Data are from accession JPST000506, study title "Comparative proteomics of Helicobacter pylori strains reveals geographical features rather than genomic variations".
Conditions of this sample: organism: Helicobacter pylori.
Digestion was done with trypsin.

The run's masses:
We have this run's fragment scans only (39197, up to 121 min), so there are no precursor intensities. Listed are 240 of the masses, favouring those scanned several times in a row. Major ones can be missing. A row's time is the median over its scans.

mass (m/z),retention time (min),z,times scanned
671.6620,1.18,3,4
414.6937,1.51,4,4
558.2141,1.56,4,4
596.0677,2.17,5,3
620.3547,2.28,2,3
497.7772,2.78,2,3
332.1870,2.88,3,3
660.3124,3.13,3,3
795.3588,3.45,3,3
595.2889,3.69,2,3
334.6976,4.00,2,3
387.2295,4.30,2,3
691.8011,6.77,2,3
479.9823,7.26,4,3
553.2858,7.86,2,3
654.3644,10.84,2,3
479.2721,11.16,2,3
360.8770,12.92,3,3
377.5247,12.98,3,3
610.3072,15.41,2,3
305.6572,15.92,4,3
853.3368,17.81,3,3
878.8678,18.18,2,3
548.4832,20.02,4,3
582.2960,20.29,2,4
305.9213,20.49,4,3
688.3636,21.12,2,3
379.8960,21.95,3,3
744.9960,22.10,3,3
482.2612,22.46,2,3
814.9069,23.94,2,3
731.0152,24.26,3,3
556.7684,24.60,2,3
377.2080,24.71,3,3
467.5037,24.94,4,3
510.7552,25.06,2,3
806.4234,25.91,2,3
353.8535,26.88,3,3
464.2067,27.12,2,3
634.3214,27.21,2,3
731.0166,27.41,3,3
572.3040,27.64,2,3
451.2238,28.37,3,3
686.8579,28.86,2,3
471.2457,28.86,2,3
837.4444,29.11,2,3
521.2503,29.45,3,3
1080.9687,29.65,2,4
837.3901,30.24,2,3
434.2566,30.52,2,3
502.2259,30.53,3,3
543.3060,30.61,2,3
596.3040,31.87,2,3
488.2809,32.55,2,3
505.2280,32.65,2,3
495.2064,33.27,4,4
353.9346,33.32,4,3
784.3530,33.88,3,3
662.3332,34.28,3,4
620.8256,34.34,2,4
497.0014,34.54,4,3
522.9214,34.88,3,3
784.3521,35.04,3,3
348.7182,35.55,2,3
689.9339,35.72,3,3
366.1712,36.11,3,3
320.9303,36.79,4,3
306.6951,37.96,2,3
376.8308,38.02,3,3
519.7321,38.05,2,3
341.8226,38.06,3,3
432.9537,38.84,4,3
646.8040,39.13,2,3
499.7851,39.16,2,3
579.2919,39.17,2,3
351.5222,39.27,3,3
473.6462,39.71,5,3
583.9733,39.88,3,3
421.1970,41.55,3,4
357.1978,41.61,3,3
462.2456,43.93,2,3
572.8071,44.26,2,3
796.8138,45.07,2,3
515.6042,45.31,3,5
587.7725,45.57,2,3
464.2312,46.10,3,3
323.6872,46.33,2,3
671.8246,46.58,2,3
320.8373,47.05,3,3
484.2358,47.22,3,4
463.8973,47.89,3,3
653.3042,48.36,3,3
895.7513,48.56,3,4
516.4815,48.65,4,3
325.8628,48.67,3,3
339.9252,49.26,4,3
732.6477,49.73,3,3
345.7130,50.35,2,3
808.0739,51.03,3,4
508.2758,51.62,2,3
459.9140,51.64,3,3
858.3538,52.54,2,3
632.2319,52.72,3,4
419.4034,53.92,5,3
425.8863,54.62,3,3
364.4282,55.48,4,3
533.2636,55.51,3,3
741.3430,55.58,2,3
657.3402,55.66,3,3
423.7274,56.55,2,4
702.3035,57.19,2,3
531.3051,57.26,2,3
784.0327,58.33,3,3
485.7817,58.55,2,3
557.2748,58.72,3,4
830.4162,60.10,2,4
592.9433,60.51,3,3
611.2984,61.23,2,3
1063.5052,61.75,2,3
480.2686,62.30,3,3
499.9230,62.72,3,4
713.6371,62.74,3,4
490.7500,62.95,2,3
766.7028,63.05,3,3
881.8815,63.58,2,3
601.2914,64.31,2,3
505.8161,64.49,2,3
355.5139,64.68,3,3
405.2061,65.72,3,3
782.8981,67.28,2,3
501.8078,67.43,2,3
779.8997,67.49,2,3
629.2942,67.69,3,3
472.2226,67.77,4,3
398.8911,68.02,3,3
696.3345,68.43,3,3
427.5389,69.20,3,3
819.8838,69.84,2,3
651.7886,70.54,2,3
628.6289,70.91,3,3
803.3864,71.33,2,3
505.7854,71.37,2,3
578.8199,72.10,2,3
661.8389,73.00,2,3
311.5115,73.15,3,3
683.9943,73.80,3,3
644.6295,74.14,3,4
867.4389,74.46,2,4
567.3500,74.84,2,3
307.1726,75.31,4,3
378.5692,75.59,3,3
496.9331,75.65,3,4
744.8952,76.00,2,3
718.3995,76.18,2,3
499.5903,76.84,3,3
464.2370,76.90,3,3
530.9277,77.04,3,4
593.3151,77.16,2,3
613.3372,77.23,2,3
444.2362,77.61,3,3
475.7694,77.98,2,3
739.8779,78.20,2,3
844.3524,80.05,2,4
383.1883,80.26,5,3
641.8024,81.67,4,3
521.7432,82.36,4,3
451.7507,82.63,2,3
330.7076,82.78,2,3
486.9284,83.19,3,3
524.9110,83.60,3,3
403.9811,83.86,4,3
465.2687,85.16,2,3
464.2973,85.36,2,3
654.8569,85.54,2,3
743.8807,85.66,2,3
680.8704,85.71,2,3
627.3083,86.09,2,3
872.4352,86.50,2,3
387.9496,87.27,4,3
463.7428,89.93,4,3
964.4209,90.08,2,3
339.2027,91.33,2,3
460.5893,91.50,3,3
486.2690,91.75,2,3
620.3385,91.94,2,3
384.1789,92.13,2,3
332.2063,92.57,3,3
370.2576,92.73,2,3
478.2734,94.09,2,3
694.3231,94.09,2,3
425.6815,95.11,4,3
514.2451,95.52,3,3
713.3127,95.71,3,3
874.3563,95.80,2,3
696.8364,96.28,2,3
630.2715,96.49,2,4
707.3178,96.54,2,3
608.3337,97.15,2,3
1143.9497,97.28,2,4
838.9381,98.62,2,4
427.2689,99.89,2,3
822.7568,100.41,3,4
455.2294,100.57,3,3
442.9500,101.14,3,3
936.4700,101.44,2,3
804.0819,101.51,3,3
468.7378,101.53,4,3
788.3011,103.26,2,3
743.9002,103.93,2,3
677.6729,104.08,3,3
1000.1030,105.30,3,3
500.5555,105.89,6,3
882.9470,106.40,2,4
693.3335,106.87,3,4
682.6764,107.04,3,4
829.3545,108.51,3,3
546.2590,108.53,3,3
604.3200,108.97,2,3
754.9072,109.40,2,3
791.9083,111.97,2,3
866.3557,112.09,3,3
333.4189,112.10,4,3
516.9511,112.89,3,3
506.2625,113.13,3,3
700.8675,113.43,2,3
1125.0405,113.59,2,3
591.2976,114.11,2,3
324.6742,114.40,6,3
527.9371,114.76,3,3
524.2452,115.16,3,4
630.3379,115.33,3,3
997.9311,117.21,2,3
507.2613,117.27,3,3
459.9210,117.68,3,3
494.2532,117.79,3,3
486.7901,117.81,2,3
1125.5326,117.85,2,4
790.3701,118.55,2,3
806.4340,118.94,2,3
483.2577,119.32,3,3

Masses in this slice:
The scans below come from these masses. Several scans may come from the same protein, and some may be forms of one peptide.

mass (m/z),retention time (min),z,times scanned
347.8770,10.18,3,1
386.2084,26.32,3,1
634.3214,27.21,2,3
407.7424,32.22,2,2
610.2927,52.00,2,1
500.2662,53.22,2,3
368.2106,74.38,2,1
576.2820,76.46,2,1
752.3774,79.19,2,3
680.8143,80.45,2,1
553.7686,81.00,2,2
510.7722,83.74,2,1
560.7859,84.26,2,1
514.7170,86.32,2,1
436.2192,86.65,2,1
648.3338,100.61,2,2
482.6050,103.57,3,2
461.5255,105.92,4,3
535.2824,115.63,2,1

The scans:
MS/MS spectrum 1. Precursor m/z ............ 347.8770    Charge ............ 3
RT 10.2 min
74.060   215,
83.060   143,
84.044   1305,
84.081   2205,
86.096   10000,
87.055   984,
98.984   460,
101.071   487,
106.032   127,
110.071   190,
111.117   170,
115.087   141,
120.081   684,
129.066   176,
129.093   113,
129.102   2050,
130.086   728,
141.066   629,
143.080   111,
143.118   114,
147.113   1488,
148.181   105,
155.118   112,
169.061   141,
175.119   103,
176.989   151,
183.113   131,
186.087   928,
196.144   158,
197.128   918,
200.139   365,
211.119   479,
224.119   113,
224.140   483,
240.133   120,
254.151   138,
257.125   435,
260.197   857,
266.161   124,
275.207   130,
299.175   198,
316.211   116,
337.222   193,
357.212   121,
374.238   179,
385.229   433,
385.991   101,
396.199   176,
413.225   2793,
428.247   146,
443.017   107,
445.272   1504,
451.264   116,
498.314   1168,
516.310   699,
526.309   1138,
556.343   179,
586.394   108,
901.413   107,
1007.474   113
Fragment ions:
74.060: y1²⁺
84.081: Imm-K-NH3
86.096: Imm-L/I
87.055: Imm-N
115.087: internal-AA-CO
129.102: y1-H2O
130.086: y1-NH3
143.080: internal-AA
147.113: y1
186.087: internal-AN
211.119: b2-NH3
257.125: internal-AAN
260.197: y2
299.175: b6²⁺
357.212: y3-NH3
374.238: y3
385.229: a4
396.199: b4-NH3
413.225: b4
428.247: y4-NH3
445.272: y4
498.314: a5
516.310: y5
526.309: b5
Candidates, best first: {"ARANLAANLK": "99%"}
From: LPP20 lipoprotein (lpp20, P0A0V0)

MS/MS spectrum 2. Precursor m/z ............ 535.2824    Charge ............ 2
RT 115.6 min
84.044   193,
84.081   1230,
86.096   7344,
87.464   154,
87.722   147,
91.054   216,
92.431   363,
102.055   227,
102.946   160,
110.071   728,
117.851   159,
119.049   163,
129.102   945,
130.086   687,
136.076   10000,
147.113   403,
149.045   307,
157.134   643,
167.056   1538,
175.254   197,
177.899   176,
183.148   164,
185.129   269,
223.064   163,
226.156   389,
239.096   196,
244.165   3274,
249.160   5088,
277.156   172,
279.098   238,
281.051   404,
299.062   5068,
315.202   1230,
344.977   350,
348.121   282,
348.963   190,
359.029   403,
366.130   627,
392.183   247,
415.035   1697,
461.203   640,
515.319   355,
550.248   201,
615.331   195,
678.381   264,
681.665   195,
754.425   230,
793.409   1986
Fragment ions:
84.081: Imm-K-NH3
86.096: Imm-L/I
129.102: y1-H2O
130.086: y1-NH3
136.076: Imm-Y
147.113: y1
157.134: internal-IA-CO
185.129: internal-IA
226.156: y2-H2O
244.165: y2
249.160: a2
277.156: b2
279.098: internal-DY
315.202: y3
348.121: internal-DYS-H2O
366.130: internal-DYS
392.183: b3
515.319: y5
678.381: y6
793.409: y7
Candidates, best first: {"YIDYSIAPK": "99%"}
From: SH3 domain-containing protein (F7218_02150, A0A7K1NZ34)

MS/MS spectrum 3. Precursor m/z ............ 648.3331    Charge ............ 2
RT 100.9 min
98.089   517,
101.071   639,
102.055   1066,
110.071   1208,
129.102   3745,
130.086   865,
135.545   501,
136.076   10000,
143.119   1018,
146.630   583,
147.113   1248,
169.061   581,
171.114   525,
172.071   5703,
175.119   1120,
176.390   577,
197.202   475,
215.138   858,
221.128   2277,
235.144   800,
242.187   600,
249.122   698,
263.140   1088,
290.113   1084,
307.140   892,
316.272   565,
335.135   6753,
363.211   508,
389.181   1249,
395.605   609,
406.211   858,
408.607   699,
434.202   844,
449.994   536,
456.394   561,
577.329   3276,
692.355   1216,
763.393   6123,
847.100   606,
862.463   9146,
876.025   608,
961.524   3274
Fragment ions:
136.076: Imm-Y
143.119: internal-VA-CO
171.114: internal-VA
172.071: b2
175.119: y1
215.138: internal-TL
235.144: internal-YV-CO
263.140: internal-YV
307.140: a3
335.135: b3
406.211: a4
434.202: b4
577.329: y5
692.355: y6
763.393: y7
862.463: y8
961.524: y9
Candidates, best first: {"GNYVVADSTLTR": "99%"}
From: Cytochrome bc complex cytochrome b subunit (RGC53_03880, A0AAW8XF19)

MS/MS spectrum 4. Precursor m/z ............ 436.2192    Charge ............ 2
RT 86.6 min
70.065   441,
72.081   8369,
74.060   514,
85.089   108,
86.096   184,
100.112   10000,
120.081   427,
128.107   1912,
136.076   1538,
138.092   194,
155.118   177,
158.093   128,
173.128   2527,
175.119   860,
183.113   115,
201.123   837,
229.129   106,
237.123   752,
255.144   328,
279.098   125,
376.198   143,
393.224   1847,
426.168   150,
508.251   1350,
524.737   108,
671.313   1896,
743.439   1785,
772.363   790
Fragment ions:
72.081: Imm-V
74.060: Imm-T
120.081: Imm-F
136.076: Imm-Y
158.093: y1-NH3
173.128: a2
175.119: y1
183.113: b2-H2O
201.123: b2
229.129: y2-NH3
279.098: internal-YD
376.198: y3-NH3
393.224: y3
426.168: internal-YDF
508.251: y4
671.313: y5
772.363: y6
Candidates, best first: {"VTYDFAR": "99%"}
From: Isocitrate dehydrogenase [NADP] (icd, P56063)

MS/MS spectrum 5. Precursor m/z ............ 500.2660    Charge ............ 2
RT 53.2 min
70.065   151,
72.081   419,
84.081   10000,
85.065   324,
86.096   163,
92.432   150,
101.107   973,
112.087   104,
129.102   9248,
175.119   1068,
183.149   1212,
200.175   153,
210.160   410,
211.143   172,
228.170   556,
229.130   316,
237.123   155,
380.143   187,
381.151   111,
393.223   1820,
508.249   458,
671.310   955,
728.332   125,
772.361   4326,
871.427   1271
Against scan 4, this peptide measures about 128.09 Da heavier. Shared peaks include that scan's y1, y3, y4, y5 and y6.
Fragment ions:
72.081: Imm-V
84.081: Imm-K-NH3
101.107: a1
112.087: Imm-R-NH3
175.119: y1
200.175: a2
210.160: b2-H2O
211.143: b2-NH3
228.170: b2
229.130: y2-NH3
380.143: internal-TYD
393.223: y3
508.249: y4
671.310: y5
772.361: y6
871.427: y7
Candidates, best first: {"KVTYDFAR": "99%"}
From: Isocitrate dehydrogenase [NADP] (icd, P56063)

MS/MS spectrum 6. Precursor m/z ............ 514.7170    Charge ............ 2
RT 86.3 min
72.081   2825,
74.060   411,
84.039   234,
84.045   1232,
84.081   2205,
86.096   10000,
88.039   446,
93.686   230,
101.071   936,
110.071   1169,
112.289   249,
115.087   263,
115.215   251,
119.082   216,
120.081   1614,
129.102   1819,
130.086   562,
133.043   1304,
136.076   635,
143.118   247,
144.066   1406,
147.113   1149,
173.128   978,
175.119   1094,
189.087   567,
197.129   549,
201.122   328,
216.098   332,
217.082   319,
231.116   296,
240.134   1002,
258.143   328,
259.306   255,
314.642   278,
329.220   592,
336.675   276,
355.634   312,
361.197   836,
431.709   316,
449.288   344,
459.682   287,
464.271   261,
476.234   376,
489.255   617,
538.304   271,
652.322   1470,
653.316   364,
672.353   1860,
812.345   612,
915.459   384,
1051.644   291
Fragment ions:
74.060: Imm-T
84.045: Imm-Q-NH3
88.039: a1
101.071: Imm-Q
133.043: Imm-C(cam)
136.076: Imm-Y
175.119: y1
189.087: a2
217.082: b2
361.197: y2
489.255: y3
652.322: y4
812.345: y5
Candidates, best first: {"DTC[Carbamidomethyl]YQWR": "90%"}
From: DNA (cytosine-5-)-methyltransferase (HG562_02000, A0AAE7PII2)

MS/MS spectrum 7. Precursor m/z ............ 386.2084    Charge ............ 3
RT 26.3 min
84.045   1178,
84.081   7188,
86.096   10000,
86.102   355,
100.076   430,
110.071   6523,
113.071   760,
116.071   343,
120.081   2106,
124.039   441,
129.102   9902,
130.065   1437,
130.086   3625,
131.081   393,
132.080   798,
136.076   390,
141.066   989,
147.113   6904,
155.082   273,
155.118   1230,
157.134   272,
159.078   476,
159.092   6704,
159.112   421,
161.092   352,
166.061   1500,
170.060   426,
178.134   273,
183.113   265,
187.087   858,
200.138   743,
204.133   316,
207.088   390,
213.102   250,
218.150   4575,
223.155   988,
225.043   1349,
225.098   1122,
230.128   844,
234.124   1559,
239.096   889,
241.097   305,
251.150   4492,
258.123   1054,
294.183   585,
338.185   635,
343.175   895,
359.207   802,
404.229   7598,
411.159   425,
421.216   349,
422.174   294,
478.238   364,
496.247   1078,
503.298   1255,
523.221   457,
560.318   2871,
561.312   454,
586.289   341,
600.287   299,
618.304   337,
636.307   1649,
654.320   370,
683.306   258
Fragment ions:
84.081: Imm-K-NH3
86.096: Imm-L/I
110.071: Imm-H
129.102: y1-H2O
130.086: y1-NH3
131.081: internal-TG-CO
141.066: internal-TG-H2O
147.113: y1
159.078: internal-TG
159.092: Imm-W
200.138: y2-H2O
207.088: internal-HS-H2O
218.150: y2
223.155: a2
225.098: internal-HS
230.128: internal-WA-CO
251.150: b2
258.123: internal-WA
338.185: b3
343.175: internal-GVW
404.229: y3
421.216: b4-H2O
478.238: b5-H2O
496.247: b5
503.298: y4
560.318: y5
636.307: b7-H2O
654.320: b7
Candidates, best first: {"LHSTGTGVWAK": "99%"}
From: Arginine decarboxylase (AA973_04545, A0A1A9H900)

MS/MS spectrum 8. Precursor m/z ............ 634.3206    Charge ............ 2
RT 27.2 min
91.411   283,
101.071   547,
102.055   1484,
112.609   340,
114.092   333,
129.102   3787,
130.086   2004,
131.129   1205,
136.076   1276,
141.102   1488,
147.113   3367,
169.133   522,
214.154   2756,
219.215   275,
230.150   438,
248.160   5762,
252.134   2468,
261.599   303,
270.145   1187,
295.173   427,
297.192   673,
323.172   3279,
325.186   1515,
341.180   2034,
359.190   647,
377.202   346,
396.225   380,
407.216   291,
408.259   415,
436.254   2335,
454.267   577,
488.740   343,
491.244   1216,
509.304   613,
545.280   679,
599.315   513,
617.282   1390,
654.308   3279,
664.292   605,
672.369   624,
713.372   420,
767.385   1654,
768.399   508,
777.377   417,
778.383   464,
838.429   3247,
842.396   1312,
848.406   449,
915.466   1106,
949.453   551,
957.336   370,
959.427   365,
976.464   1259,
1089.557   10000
Fragment ions: nothing assigned
Candidates, best first: no confident match

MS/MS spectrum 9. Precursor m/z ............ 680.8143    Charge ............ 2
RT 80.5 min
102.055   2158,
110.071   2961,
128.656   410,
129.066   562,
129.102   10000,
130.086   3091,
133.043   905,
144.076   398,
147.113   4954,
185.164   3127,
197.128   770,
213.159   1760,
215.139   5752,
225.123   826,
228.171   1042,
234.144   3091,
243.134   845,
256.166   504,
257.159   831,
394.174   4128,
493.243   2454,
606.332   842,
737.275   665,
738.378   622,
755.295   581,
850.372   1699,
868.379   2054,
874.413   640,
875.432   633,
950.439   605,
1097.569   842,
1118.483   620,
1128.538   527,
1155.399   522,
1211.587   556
Fragment ions:
102.055: a1
110.071: Imm-H
129.102: y1-H2O
130.086: y1-NH3
133.043: Imm-C(cam)
147.113: y1
185.164: internal-IV-CO
213.159: internal-IV
215.139: a2
225.123: b2-H2O
234.144: y2
243.134: b2
394.174: y3
493.243: y4
606.332: y5
755.295: b6
850.372: b7-H2O
868.379: b7
874.413: y7
1118.483: y9
Candidates, best first: {"ELEDHMIVC[Carbamidomethyl]SK": "99%"}
From: Prokaryotic metallothionein family protein (F7218_01405, A0A7K1NYS0)

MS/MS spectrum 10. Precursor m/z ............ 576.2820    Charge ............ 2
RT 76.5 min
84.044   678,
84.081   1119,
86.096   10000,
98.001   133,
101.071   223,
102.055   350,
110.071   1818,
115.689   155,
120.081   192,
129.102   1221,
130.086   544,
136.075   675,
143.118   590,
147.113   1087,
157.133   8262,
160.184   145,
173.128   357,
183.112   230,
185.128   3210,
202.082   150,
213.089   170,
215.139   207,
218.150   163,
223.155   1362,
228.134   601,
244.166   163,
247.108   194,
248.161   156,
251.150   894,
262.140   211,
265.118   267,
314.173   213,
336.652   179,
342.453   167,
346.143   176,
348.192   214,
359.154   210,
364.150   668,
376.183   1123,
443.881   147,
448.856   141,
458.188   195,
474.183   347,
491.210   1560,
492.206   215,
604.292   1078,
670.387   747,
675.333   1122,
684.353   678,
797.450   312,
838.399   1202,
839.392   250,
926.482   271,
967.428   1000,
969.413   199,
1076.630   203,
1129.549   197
Fragment ions:
84.044: Imm-E-H2O
84.081: Imm-K-NH3
86.096: Imm-L/I
102.055: Imm-E
129.102: y1-H2O
130.086: y1-NH3
136.075: Imm-Y
147.113: y1
157.133: a2
185.128: b2
262.140: y2
314.173: b3
346.143: internal-EYA-H2O
348.192: internal-YAI
359.154: y3-NH3
364.150: internal-EYA
376.183: y3
458.188: internal-IDND
474.183: y4-NH3
491.210: y4
604.292: y5
675.333: y6
838.399: y7
967.428: y8
Candidates, best first: {"AIEYAIDNDK": "99%"}
From: Isocitrate dehydrogenase [NADP] (icd, P56063)

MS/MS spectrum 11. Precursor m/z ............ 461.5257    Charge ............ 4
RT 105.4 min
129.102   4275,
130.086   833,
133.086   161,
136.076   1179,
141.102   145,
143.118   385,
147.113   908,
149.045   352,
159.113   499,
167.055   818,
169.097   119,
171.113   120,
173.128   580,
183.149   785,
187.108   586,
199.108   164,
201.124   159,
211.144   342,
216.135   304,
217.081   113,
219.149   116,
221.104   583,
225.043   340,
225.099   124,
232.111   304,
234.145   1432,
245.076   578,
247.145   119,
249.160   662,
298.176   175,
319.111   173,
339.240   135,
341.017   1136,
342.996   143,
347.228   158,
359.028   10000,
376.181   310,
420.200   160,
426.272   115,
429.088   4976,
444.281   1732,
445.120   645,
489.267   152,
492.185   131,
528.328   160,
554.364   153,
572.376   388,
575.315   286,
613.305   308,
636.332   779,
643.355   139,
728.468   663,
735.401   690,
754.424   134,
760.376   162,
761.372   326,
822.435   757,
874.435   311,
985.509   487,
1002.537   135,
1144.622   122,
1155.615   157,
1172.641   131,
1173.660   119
Fragment ions:
129.102: y1-H2O
130.086: y1-NH3
147.113: y1
216.135: y2-H2O
234.145: y2
347.228: y3
426.272: y4-H2O
444.281: y4
528.328: b4-NH3
554.364: y5-H2O
572.376: y5
728.468: y7
754.424: b6-NH3
985.509: b9-NH3
1002.537: b9
1155.615: b11-NH3
1172.641: b11
Candidates, best first: {"KIRFPESSGIGVKPISK": "99%"}
From: Isocitrate dehydrogenase [NADP] (icd, P56063)

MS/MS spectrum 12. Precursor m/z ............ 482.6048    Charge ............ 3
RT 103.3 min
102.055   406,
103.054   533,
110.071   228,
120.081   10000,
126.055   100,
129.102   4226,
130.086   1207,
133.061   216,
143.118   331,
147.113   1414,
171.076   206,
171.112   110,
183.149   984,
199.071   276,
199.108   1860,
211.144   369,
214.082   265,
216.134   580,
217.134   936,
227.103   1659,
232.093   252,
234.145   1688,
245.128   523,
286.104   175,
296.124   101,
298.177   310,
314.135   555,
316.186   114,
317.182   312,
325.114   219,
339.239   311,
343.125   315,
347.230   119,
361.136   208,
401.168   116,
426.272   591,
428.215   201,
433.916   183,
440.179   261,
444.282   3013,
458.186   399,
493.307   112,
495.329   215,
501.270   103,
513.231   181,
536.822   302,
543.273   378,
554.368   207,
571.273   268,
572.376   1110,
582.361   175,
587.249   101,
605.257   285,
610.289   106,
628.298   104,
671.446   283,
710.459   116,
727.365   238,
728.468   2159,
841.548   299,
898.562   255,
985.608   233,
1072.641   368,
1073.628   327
Against scan 11, this peptide measures about 397.28 Da lighter. Shared peaks include scan 11's y1, y2, y3, y4, y5 and y7. Moved by the same mass: that scan's b9 to 605.257 (b6 here).
Fragment ions:
102.055: Imm-E
120.081: Imm-F
129.102: y1-H2O
130.086: y1-NH3
143.118: internal-GI-CO
147.113: y1
171.112: internal-GI
183.149: internal-PI-CO
199.108: internal-PE-CO
211.144: internal-PI
214.082: internal-SSG-H2O
216.134: y2-H2O
217.134: a2
227.103: internal-PE
232.093: internal-SSG
234.145: y2
245.128: b2
296.124: internal-PES-H2O
298.177: internal-PIS
314.135: internal-PES
339.239: internal-KPI
347.230: y3
361.136: internal-ESSG
401.168: internal-PESS
426.272: y4-H2O
444.282: y4
458.186: internal-PESSG
493.307: y10²⁺
536.822: y11²⁺
554.368: y5-H2O
571.273: internal-PESSGI
572.376: y5
587.249: b6-H2O
605.257: b6
671.446: y6
710.459: y7-H2O
728.468: y7
841.548: y8
898.562: y9
985.608: y10
1072.641: y11
Candidates, best first: {"FPESSGIGVKPISK": "99%"}
From: Isocitrate dehydrogenase [NADP] (icd, P56063)

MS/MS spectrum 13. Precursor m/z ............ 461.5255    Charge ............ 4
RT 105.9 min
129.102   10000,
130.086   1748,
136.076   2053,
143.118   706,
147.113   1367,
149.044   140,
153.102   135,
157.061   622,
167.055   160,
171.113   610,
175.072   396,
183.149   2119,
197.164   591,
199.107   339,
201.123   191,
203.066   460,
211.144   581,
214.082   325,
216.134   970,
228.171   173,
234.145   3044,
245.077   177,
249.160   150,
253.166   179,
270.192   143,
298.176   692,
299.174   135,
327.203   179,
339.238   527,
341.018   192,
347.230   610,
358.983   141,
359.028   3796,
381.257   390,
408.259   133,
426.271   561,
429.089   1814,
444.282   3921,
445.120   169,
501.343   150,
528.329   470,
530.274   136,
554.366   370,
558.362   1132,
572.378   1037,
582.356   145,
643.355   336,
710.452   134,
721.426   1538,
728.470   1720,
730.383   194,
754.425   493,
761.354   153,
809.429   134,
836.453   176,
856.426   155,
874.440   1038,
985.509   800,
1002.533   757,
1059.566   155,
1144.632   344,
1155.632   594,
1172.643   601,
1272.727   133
Same precursor as scan 11. Recurring here: that scan's b9, b11, y1, y2, y3, y4, y5 and y7.
Fragment ions:
129.102: y1-H2O
130.086: y1-NH3
147.113: y1
216.134: y2-H2O
234.145: y2
298.176: internal-PIS
327.203: internal-GIGV
339.238: internal-KPI
347.230: y3
381.257: b3-NH3
426.271: y4-H2O
444.282: y4
528.329: b4-NH3
530.274: internal-RFPE
554.366: y5-H2O
572.378: y5
710.452: y7-H2O
728.470: y7
754.425: b6-NH3
985.509: b9-NH3
1002.533: b9
1172.643: b11
Candidates, best first: {"KIRFPESSGIGVKPISK": "99%"}
From: Isocitrate dehydrogenase [NADP] (icd, P56063)

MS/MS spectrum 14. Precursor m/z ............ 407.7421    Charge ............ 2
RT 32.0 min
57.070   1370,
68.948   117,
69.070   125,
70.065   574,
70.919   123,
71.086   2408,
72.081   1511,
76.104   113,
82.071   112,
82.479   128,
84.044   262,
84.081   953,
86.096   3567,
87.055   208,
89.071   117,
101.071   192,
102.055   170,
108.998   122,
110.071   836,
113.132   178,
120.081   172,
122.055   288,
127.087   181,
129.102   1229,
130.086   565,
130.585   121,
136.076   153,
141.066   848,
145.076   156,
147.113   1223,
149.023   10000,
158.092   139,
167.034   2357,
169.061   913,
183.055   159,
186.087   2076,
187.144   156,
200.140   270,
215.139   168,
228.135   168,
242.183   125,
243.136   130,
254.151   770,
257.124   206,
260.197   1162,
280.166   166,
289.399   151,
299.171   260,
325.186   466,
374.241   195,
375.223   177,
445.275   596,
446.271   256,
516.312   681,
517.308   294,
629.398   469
Against scan 1, this peptide measures about 227.14 Da lighter. The peaks in common include scan 1's y1, y2, y3, y4 and y5. Shifted by that mass: that scan's b4 to 186.087 (b2 here), b5 to 299.171 (b3 here).
Fragment ions:
84.081: Imm-K-NH3
86.096: Imm-L/I
87.055: Imm-N
129.102: y1-H2O
130.086: y1-NH3
147.113: y1
158.092: a2
169.061: b2-NH3
186.087: b2
257.124: internal-AAN
260.197: y2
299.171: b3
374.241: y3
445.275: y4
516.312: y5
629.398: y6
Candidates, best first: {"ANLAANLK": "99%"}
From: LPP20 lipoprotein (lpp20, P0A0V0)

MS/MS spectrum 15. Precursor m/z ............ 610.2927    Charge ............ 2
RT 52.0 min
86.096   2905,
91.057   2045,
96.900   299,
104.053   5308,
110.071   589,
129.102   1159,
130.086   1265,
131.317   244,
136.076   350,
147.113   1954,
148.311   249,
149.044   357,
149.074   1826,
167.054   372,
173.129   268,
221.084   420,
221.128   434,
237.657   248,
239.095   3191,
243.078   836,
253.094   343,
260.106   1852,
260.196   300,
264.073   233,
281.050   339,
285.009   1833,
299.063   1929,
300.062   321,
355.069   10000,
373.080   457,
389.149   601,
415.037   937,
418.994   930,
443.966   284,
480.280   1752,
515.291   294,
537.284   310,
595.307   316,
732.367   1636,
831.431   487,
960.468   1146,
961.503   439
Fragment ions:
86.096: Imm-L/I
104.053: Imm-M
110.071: Imm-H
129.102: y1-H2O
130.086: y1-NH3
136.076: Imm-Y
147.113: y1
243.078: b2-NH3
253.094: internal-HD
260.106: b2
260.196: y2
389.149: b3
480.280: y4
595.307: y5
732.367: y6
831.431: y7
960.468: y8
Candidates, best first: {"MQEVHDYGIK": "99%"}
From: a variant or close relative of Arginine decarboxylase (AA973_04545, A0A1A9H900)

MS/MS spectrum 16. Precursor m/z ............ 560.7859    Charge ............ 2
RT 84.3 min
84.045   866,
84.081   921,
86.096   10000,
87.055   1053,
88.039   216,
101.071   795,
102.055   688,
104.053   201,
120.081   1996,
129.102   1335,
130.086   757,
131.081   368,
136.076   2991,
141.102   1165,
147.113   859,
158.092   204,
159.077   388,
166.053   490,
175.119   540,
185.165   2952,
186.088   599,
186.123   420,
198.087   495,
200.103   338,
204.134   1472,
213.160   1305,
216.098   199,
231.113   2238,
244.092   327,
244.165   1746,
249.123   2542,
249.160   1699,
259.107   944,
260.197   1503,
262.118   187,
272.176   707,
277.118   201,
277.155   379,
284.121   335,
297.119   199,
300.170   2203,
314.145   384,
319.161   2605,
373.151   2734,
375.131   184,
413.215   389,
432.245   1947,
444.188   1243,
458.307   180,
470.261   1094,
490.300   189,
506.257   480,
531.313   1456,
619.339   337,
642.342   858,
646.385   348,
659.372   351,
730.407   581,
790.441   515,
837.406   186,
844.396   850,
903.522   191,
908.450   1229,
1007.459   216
Fragment ions:
84.045: Imm-E-H2O
84.081: Imm-K-NH3
86.096: Imm-L/I
87.055: Imm-N
101.071: Imm-Q
102.055: a1
120.081: Imm-F
129.102: y1-H2O
130.086: y1-NH3
147.113: y1
158.092: internal-NA-CO
185.165: internal-VI-CO
186.088: internal-NA
200.103: internal-AQ
213.160: internal-VI
249.123: a2
259.107: b2-H2O
262.118: internal-FN
277.118: b2
314.145: internal-NAQ
319.161: y2
373.151: b3-H2O
413.215: internal-NAQV
432.245: y3
444.188: b4-H2O
531.313: y4
642.342: y5-NH3
659.372: y5
730.407: y6
Candidates, best first: {"EFNAQVID[Carbamidomethyl]K": "75%"}
From: Isocitrate dehydrogenase [NADP] (icd, P56063), if the peptide is right

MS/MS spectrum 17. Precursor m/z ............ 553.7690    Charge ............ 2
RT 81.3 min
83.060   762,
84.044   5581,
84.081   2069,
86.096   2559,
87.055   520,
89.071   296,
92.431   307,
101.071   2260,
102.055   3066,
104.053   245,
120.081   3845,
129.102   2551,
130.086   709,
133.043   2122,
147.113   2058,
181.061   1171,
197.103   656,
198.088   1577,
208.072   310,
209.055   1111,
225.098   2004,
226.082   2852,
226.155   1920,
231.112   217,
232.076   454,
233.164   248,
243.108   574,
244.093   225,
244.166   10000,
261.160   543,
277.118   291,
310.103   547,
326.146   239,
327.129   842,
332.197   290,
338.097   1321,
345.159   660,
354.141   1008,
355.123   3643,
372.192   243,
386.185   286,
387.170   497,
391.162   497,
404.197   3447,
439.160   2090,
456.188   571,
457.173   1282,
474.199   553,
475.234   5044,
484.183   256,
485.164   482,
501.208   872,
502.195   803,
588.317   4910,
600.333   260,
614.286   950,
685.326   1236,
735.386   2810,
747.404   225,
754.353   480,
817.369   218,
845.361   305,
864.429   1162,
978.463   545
Fragment ions:
84.044: Imm-E-H2O
84.081: Imm-K-NH3
86.096: Imm-L/I
87.055: Imm-N
101.071: a1
102.055: Imm-E
120.081: Imm-F
129.102: y1-H2O
130.086: y1-NH3
133.043: Imm-C(cam)
147.113: y1
225.098: b2-H2O
226.082: b2-NH3
226.155: y2-H2O
232.076: internal-AC[Carbamidomethyl]
233.164: internal-FL-CO
243.108: b2
244.093: internal-NE
244.166: y2
261.160: internal-FL
277.118: internal-EF
332.197: internal-FLA
345.159: internal-LAC[Carbamidomethyl]
354.141: b3-H2O
355.123: b3-NH3
386.185: y3-H2O
387.170: y3-NH3
391.162: internal-NEF
404.197: y3
475.234: y4
501.208: b4-H2O
502.195: b4-NH3
588.317: y5
685.326: b6-H2O
735.386: y6
845.361: b7-H2O
864.429: y7
978.463: y8
Candidates, best first: {"QNEFLAC[Carbamidomethyl]PK": "99%"}
From: Arginine decarboxylase (AA973_04545, A0A1A9H900)

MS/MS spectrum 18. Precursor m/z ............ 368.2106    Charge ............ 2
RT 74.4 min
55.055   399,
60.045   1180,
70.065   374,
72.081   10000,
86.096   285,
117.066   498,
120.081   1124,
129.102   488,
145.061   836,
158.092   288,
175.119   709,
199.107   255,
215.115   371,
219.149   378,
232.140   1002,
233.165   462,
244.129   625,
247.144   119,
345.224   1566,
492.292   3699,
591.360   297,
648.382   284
Fragment ions:
60.045: a1
72.081: Imm-V
86.096: Imm-L/I
117.066: a2
120.081: Imm-F
145.061: b2
158.092: y1-NH3
175.119: y1
215.115: y2-NH3
219.149: internal-VF-CO
232.140: y2
244.129: b3
247.144: internal-VF
345.224: y3
492.292: y4
591.360: y5
648.382: y6
Candidates, best first: {"SGVFLGR": "99%"}
From: LPP20 lipoprotein (lpp20, P0A0V0)

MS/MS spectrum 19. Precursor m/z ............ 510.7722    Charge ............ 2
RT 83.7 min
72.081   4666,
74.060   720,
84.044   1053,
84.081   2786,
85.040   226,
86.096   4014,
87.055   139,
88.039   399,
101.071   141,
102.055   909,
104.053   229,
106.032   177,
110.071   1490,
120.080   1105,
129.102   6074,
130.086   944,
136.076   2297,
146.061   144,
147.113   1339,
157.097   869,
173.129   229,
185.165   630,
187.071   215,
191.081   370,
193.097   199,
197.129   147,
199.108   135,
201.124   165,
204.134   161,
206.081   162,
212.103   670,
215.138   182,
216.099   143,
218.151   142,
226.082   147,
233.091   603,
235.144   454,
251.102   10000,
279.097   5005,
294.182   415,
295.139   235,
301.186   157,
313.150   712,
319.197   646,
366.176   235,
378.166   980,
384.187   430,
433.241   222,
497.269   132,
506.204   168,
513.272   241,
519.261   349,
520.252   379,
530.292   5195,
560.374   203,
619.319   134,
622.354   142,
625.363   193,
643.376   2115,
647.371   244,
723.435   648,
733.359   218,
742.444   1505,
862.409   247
Fragment ions:
72.081: Imm-V
74.060: Imm-T
84.081: Imm-K-NH3
86.096: Imm-L/I
87.055: Imm-N
88.039: a1
129.102: y1-H2O
130.086: y1-NH3
136.076: Imm-Y
147.113: y1
201.124: y2-NH3
212.103: internal-PN
216.099: internal-NT
218.151: y2
251.102: a2
279.097: b2
295.139: internal-PNT-H2O
301.186: y3-H2O
313.150: internal-PNT
319.197: y3
378.166: b3
384.187: internal-PNTA
433.241: y4
530.292: y5
625.363: y6-H2O
643.376: y6
742.444: y7
Candidates, best first: {"DYVLPNTAK": "98%"}
From: DNA (cytosine-5-)-methyltransferase (HG562_02000, A0AAE7PII2)

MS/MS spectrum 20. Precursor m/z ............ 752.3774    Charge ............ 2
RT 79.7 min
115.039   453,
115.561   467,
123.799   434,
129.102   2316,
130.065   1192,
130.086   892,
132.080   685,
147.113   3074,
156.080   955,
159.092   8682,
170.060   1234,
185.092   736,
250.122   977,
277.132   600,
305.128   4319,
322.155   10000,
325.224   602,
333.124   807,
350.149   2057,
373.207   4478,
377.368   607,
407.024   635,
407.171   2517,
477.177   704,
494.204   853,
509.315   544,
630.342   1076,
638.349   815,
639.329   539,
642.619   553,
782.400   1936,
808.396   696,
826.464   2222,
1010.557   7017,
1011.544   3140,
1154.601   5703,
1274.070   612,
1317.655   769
Fragment ions:
129.102: y1-H2O
130.086: y1-NH3
147.113: y1
159.092: Imm-W
185.092: internal-SP
322.155: a2
325.224: internal-PVK
350.149: b2
373.207: y3
407.171: b3
494.204: b4
630.342: y5
638.349: internal-PSPVKE
826.464: y7
1010.557: y9
1154.601: y11
1317.655: y12
Candidates, best first: {"WYGSPSPVKEPEK": "99%"}
From: Isocitrate dehydrogenase [NADP] (icd, P56063) (or a close relative)

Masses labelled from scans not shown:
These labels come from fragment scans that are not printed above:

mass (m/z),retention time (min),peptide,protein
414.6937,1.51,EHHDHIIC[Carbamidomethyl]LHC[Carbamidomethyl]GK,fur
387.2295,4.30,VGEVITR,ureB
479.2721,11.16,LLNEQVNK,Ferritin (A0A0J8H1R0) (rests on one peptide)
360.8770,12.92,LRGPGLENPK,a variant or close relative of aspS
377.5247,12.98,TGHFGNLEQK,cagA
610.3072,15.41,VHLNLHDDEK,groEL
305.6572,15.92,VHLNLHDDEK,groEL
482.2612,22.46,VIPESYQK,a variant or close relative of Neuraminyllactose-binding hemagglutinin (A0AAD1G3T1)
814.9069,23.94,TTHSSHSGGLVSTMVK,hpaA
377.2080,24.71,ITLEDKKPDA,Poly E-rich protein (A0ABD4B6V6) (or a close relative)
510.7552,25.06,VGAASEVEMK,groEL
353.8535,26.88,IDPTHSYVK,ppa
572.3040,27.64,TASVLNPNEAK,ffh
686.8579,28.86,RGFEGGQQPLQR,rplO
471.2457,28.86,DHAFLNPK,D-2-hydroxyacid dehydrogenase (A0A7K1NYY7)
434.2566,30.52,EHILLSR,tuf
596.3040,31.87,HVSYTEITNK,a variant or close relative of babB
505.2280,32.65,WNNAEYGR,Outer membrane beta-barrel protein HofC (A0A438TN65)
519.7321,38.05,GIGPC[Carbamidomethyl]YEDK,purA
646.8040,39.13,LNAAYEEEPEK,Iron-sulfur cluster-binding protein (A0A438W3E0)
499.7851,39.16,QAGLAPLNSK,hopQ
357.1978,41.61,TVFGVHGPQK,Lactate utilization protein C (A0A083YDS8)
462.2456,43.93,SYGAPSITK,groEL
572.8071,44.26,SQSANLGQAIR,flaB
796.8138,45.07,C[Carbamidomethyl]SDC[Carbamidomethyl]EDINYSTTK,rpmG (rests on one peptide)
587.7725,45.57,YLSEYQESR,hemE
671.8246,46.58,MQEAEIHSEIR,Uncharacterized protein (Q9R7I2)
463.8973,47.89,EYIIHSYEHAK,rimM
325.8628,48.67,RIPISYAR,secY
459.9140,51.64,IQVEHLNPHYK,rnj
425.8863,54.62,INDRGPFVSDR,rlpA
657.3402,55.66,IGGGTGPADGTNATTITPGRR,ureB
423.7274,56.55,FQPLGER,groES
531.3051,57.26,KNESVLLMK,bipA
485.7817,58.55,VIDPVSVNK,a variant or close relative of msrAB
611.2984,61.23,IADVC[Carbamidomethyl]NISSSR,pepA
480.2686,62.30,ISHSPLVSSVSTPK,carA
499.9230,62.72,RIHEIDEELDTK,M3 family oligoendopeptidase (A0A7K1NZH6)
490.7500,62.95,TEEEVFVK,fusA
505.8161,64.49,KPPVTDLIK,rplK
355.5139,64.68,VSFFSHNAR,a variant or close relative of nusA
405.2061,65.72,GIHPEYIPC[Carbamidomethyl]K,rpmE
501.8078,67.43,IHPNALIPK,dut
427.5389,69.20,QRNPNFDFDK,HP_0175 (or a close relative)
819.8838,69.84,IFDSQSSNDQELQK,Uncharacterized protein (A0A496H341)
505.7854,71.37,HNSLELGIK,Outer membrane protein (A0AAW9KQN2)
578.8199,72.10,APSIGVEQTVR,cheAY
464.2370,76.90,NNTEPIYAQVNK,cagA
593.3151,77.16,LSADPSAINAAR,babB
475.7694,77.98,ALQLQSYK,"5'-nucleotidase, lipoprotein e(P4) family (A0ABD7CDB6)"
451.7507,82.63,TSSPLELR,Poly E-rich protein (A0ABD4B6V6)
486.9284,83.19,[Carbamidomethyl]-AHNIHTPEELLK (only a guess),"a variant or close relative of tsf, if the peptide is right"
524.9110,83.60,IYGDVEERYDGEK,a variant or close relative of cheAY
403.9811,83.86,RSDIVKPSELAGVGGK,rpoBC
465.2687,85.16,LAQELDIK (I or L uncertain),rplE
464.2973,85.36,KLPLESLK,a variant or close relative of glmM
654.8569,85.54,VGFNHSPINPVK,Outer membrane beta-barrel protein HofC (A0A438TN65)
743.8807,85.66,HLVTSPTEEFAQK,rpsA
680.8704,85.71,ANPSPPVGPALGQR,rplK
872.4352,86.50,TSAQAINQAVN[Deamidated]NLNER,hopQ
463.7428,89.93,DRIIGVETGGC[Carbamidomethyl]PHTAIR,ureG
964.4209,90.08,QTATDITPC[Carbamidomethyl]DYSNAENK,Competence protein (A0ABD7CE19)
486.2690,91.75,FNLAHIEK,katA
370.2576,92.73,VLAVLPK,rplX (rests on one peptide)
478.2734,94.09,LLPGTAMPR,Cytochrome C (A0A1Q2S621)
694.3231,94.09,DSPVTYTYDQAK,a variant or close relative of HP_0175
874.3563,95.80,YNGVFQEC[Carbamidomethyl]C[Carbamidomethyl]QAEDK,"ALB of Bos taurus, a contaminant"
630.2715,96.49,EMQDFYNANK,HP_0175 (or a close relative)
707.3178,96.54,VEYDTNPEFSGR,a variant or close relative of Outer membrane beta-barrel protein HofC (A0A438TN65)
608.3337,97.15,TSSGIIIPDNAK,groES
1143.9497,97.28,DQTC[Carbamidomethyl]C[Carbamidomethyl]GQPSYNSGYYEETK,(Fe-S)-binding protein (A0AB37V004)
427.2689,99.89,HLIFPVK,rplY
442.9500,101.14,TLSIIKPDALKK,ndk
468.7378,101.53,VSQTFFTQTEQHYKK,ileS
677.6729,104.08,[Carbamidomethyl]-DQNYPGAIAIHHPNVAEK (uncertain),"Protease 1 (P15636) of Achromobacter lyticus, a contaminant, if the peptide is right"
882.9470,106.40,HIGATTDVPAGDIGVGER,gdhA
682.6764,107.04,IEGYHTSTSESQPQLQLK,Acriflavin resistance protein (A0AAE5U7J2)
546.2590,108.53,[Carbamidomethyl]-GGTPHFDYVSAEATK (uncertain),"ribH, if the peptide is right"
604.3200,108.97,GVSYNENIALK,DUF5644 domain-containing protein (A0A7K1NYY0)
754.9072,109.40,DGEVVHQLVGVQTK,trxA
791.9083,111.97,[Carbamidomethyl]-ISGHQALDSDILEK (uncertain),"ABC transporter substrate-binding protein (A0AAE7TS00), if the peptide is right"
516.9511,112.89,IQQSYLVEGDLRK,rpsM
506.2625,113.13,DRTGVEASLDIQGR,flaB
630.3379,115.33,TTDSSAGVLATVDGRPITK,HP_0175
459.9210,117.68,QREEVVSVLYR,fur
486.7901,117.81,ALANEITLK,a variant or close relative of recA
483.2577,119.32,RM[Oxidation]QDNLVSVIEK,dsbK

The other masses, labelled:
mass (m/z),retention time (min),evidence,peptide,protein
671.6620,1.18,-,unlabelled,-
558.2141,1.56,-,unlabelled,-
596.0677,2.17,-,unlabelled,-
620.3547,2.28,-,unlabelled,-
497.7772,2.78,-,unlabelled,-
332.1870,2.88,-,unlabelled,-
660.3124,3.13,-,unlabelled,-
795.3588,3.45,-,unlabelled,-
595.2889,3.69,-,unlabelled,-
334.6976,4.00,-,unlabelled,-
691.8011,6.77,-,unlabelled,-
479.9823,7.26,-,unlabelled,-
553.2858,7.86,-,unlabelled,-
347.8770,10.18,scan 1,ARANLAANLK,lpp20
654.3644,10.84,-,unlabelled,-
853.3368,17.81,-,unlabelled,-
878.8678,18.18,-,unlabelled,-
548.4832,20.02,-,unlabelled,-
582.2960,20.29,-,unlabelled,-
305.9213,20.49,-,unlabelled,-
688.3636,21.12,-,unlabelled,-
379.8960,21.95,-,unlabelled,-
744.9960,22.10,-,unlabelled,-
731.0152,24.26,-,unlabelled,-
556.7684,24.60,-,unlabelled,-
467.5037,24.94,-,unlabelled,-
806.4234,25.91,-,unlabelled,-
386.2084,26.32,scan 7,LHSTGTGVWAK,Arginine decarboxylase (A0A1A9H900)
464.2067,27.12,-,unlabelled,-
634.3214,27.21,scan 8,unlabelled,-
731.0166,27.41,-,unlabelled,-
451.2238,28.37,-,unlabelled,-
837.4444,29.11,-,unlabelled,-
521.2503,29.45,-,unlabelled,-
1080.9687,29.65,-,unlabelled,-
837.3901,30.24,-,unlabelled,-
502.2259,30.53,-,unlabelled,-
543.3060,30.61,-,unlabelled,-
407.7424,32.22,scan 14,ANLAANLK,lpp20
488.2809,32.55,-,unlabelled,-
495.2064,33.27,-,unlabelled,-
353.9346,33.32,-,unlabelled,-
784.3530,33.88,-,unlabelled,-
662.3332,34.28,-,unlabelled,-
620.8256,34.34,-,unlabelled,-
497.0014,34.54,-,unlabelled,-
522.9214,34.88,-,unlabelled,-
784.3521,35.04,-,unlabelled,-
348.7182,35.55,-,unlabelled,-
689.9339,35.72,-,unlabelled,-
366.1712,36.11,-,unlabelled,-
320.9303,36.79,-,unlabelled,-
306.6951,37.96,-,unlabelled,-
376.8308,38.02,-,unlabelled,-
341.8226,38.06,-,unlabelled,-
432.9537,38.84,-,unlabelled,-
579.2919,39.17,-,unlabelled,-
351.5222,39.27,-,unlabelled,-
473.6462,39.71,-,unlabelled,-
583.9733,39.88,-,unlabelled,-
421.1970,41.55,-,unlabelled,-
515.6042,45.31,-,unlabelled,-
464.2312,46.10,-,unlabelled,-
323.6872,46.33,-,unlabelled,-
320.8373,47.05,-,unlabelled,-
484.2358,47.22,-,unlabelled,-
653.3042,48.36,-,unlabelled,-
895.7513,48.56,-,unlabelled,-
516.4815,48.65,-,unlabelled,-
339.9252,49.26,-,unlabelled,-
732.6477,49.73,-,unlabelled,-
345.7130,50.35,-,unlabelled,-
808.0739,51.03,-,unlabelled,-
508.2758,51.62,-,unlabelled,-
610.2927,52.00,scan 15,MQEVHDYGIK,a variant or close relative of Arginine decarboxylase (A0A1A9H900)
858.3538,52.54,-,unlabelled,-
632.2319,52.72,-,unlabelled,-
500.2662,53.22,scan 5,KVTYDFAR,icd
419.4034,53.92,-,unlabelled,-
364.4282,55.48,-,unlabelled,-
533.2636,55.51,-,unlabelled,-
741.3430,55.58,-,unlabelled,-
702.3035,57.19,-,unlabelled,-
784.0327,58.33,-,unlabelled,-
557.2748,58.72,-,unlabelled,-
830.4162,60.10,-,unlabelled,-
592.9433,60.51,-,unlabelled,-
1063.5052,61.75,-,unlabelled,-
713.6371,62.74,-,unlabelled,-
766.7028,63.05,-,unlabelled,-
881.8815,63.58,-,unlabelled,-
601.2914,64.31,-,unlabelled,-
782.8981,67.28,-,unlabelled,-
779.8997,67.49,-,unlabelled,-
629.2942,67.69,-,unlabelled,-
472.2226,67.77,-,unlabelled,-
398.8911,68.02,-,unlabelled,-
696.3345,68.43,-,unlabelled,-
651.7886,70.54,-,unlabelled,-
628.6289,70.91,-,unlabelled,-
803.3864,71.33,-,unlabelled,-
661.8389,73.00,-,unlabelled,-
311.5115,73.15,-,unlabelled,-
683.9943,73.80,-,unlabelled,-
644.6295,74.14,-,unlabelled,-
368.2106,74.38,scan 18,SGVFLGR,lpp20
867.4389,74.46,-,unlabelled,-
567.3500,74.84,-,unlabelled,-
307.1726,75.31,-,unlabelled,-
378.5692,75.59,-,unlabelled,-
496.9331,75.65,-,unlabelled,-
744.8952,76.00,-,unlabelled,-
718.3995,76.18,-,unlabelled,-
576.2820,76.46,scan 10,AIEYAIDNDK,icd
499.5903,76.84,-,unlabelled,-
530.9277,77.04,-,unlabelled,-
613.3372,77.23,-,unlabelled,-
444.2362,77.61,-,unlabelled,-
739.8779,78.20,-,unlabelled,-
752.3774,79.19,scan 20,WYGSPSPVKEPEK,icd (or a close relative)
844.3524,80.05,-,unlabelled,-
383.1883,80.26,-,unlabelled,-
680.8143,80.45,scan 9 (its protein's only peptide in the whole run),ELEDHMIVC[Carbamidomethyl]SK,Prokaryotic metallothionein family protein (A0A7K1NYS0) (rests on one peptide)
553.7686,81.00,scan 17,QNEFLAC[Carbamidomethyl]PK,Arginine decarboxylase (A0A1A9H900)
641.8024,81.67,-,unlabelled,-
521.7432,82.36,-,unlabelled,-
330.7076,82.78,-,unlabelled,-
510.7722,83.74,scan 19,DYVLPNTAK,DNA (cytosine-5-)-methyltransferase (A0AAE7PII2)
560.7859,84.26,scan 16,EFNAQVID[Carbamidomethyl]K (uncertain),"icd, if the peptide is right"
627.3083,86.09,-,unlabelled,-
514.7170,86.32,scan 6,DTC[Carbamidomethyl]YQWR,DNA (cytosine-5-)-methyltransferase (A0AAE7PII2)
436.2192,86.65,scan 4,VTYDFAR,icd
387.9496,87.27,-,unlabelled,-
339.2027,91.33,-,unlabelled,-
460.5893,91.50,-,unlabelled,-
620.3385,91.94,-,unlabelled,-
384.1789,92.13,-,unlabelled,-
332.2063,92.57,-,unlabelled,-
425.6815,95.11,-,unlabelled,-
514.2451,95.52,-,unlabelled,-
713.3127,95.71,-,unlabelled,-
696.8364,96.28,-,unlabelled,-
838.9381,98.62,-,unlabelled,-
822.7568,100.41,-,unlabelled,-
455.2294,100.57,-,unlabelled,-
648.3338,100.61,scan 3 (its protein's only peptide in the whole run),GNYVVADSTLTR,Cytochrome bc complex cytochrome b subunit (A0AAW8XF19) (rests on one peptide)
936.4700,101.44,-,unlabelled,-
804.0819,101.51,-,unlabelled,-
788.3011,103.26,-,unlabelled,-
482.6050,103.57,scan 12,FPESSGIGVKPISK,icd
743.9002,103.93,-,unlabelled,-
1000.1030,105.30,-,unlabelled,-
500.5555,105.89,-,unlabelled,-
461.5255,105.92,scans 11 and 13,KIRFPESSGIGVKPISK,icd
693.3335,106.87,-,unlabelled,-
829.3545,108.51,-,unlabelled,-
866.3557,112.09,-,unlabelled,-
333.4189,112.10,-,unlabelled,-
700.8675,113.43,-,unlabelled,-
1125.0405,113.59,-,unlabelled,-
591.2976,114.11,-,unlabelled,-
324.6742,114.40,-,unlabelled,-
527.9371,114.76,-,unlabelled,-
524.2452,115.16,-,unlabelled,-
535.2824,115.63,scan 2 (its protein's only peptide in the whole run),YIDYSIAPK,SH3 domain-containing protein (A0A7K1NZ34) (rests on one peptide)
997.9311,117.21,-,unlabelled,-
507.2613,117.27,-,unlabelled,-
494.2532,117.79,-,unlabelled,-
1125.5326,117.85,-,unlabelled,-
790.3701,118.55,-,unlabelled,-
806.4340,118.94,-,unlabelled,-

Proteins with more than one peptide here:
- Scans 1, 14 and 18: 3 peptides of LPP20 lipoprotein (lpp20, P0A0V0). These scans cover residues 62-68 and 89-98 of its 175 residues.
- Scans 4, 5, 10, 11, 12, 13 and 20: 6 peptides of Isocitrate dehydrogenase [NADP] (icd, P56063). These scans cover residues 143-155, 196-212, 222-231 and 397-404 of its 425 residues. 1 of the peptides could also come from a close relative. Scan 16 may belong here too.
- Scans 6 and 19: 2 peptides of DNA (cytosine-5-)-methyltransferase (HG562_02000, A0AAE7PII2). These scans cover residues 214-220 and 272-280 of its 309 residues.
- Scans 7, 15 and 17: 3 peptides of Arginine decarboxylase (AA973_04545, A0A1A9H900) or of its close relatives.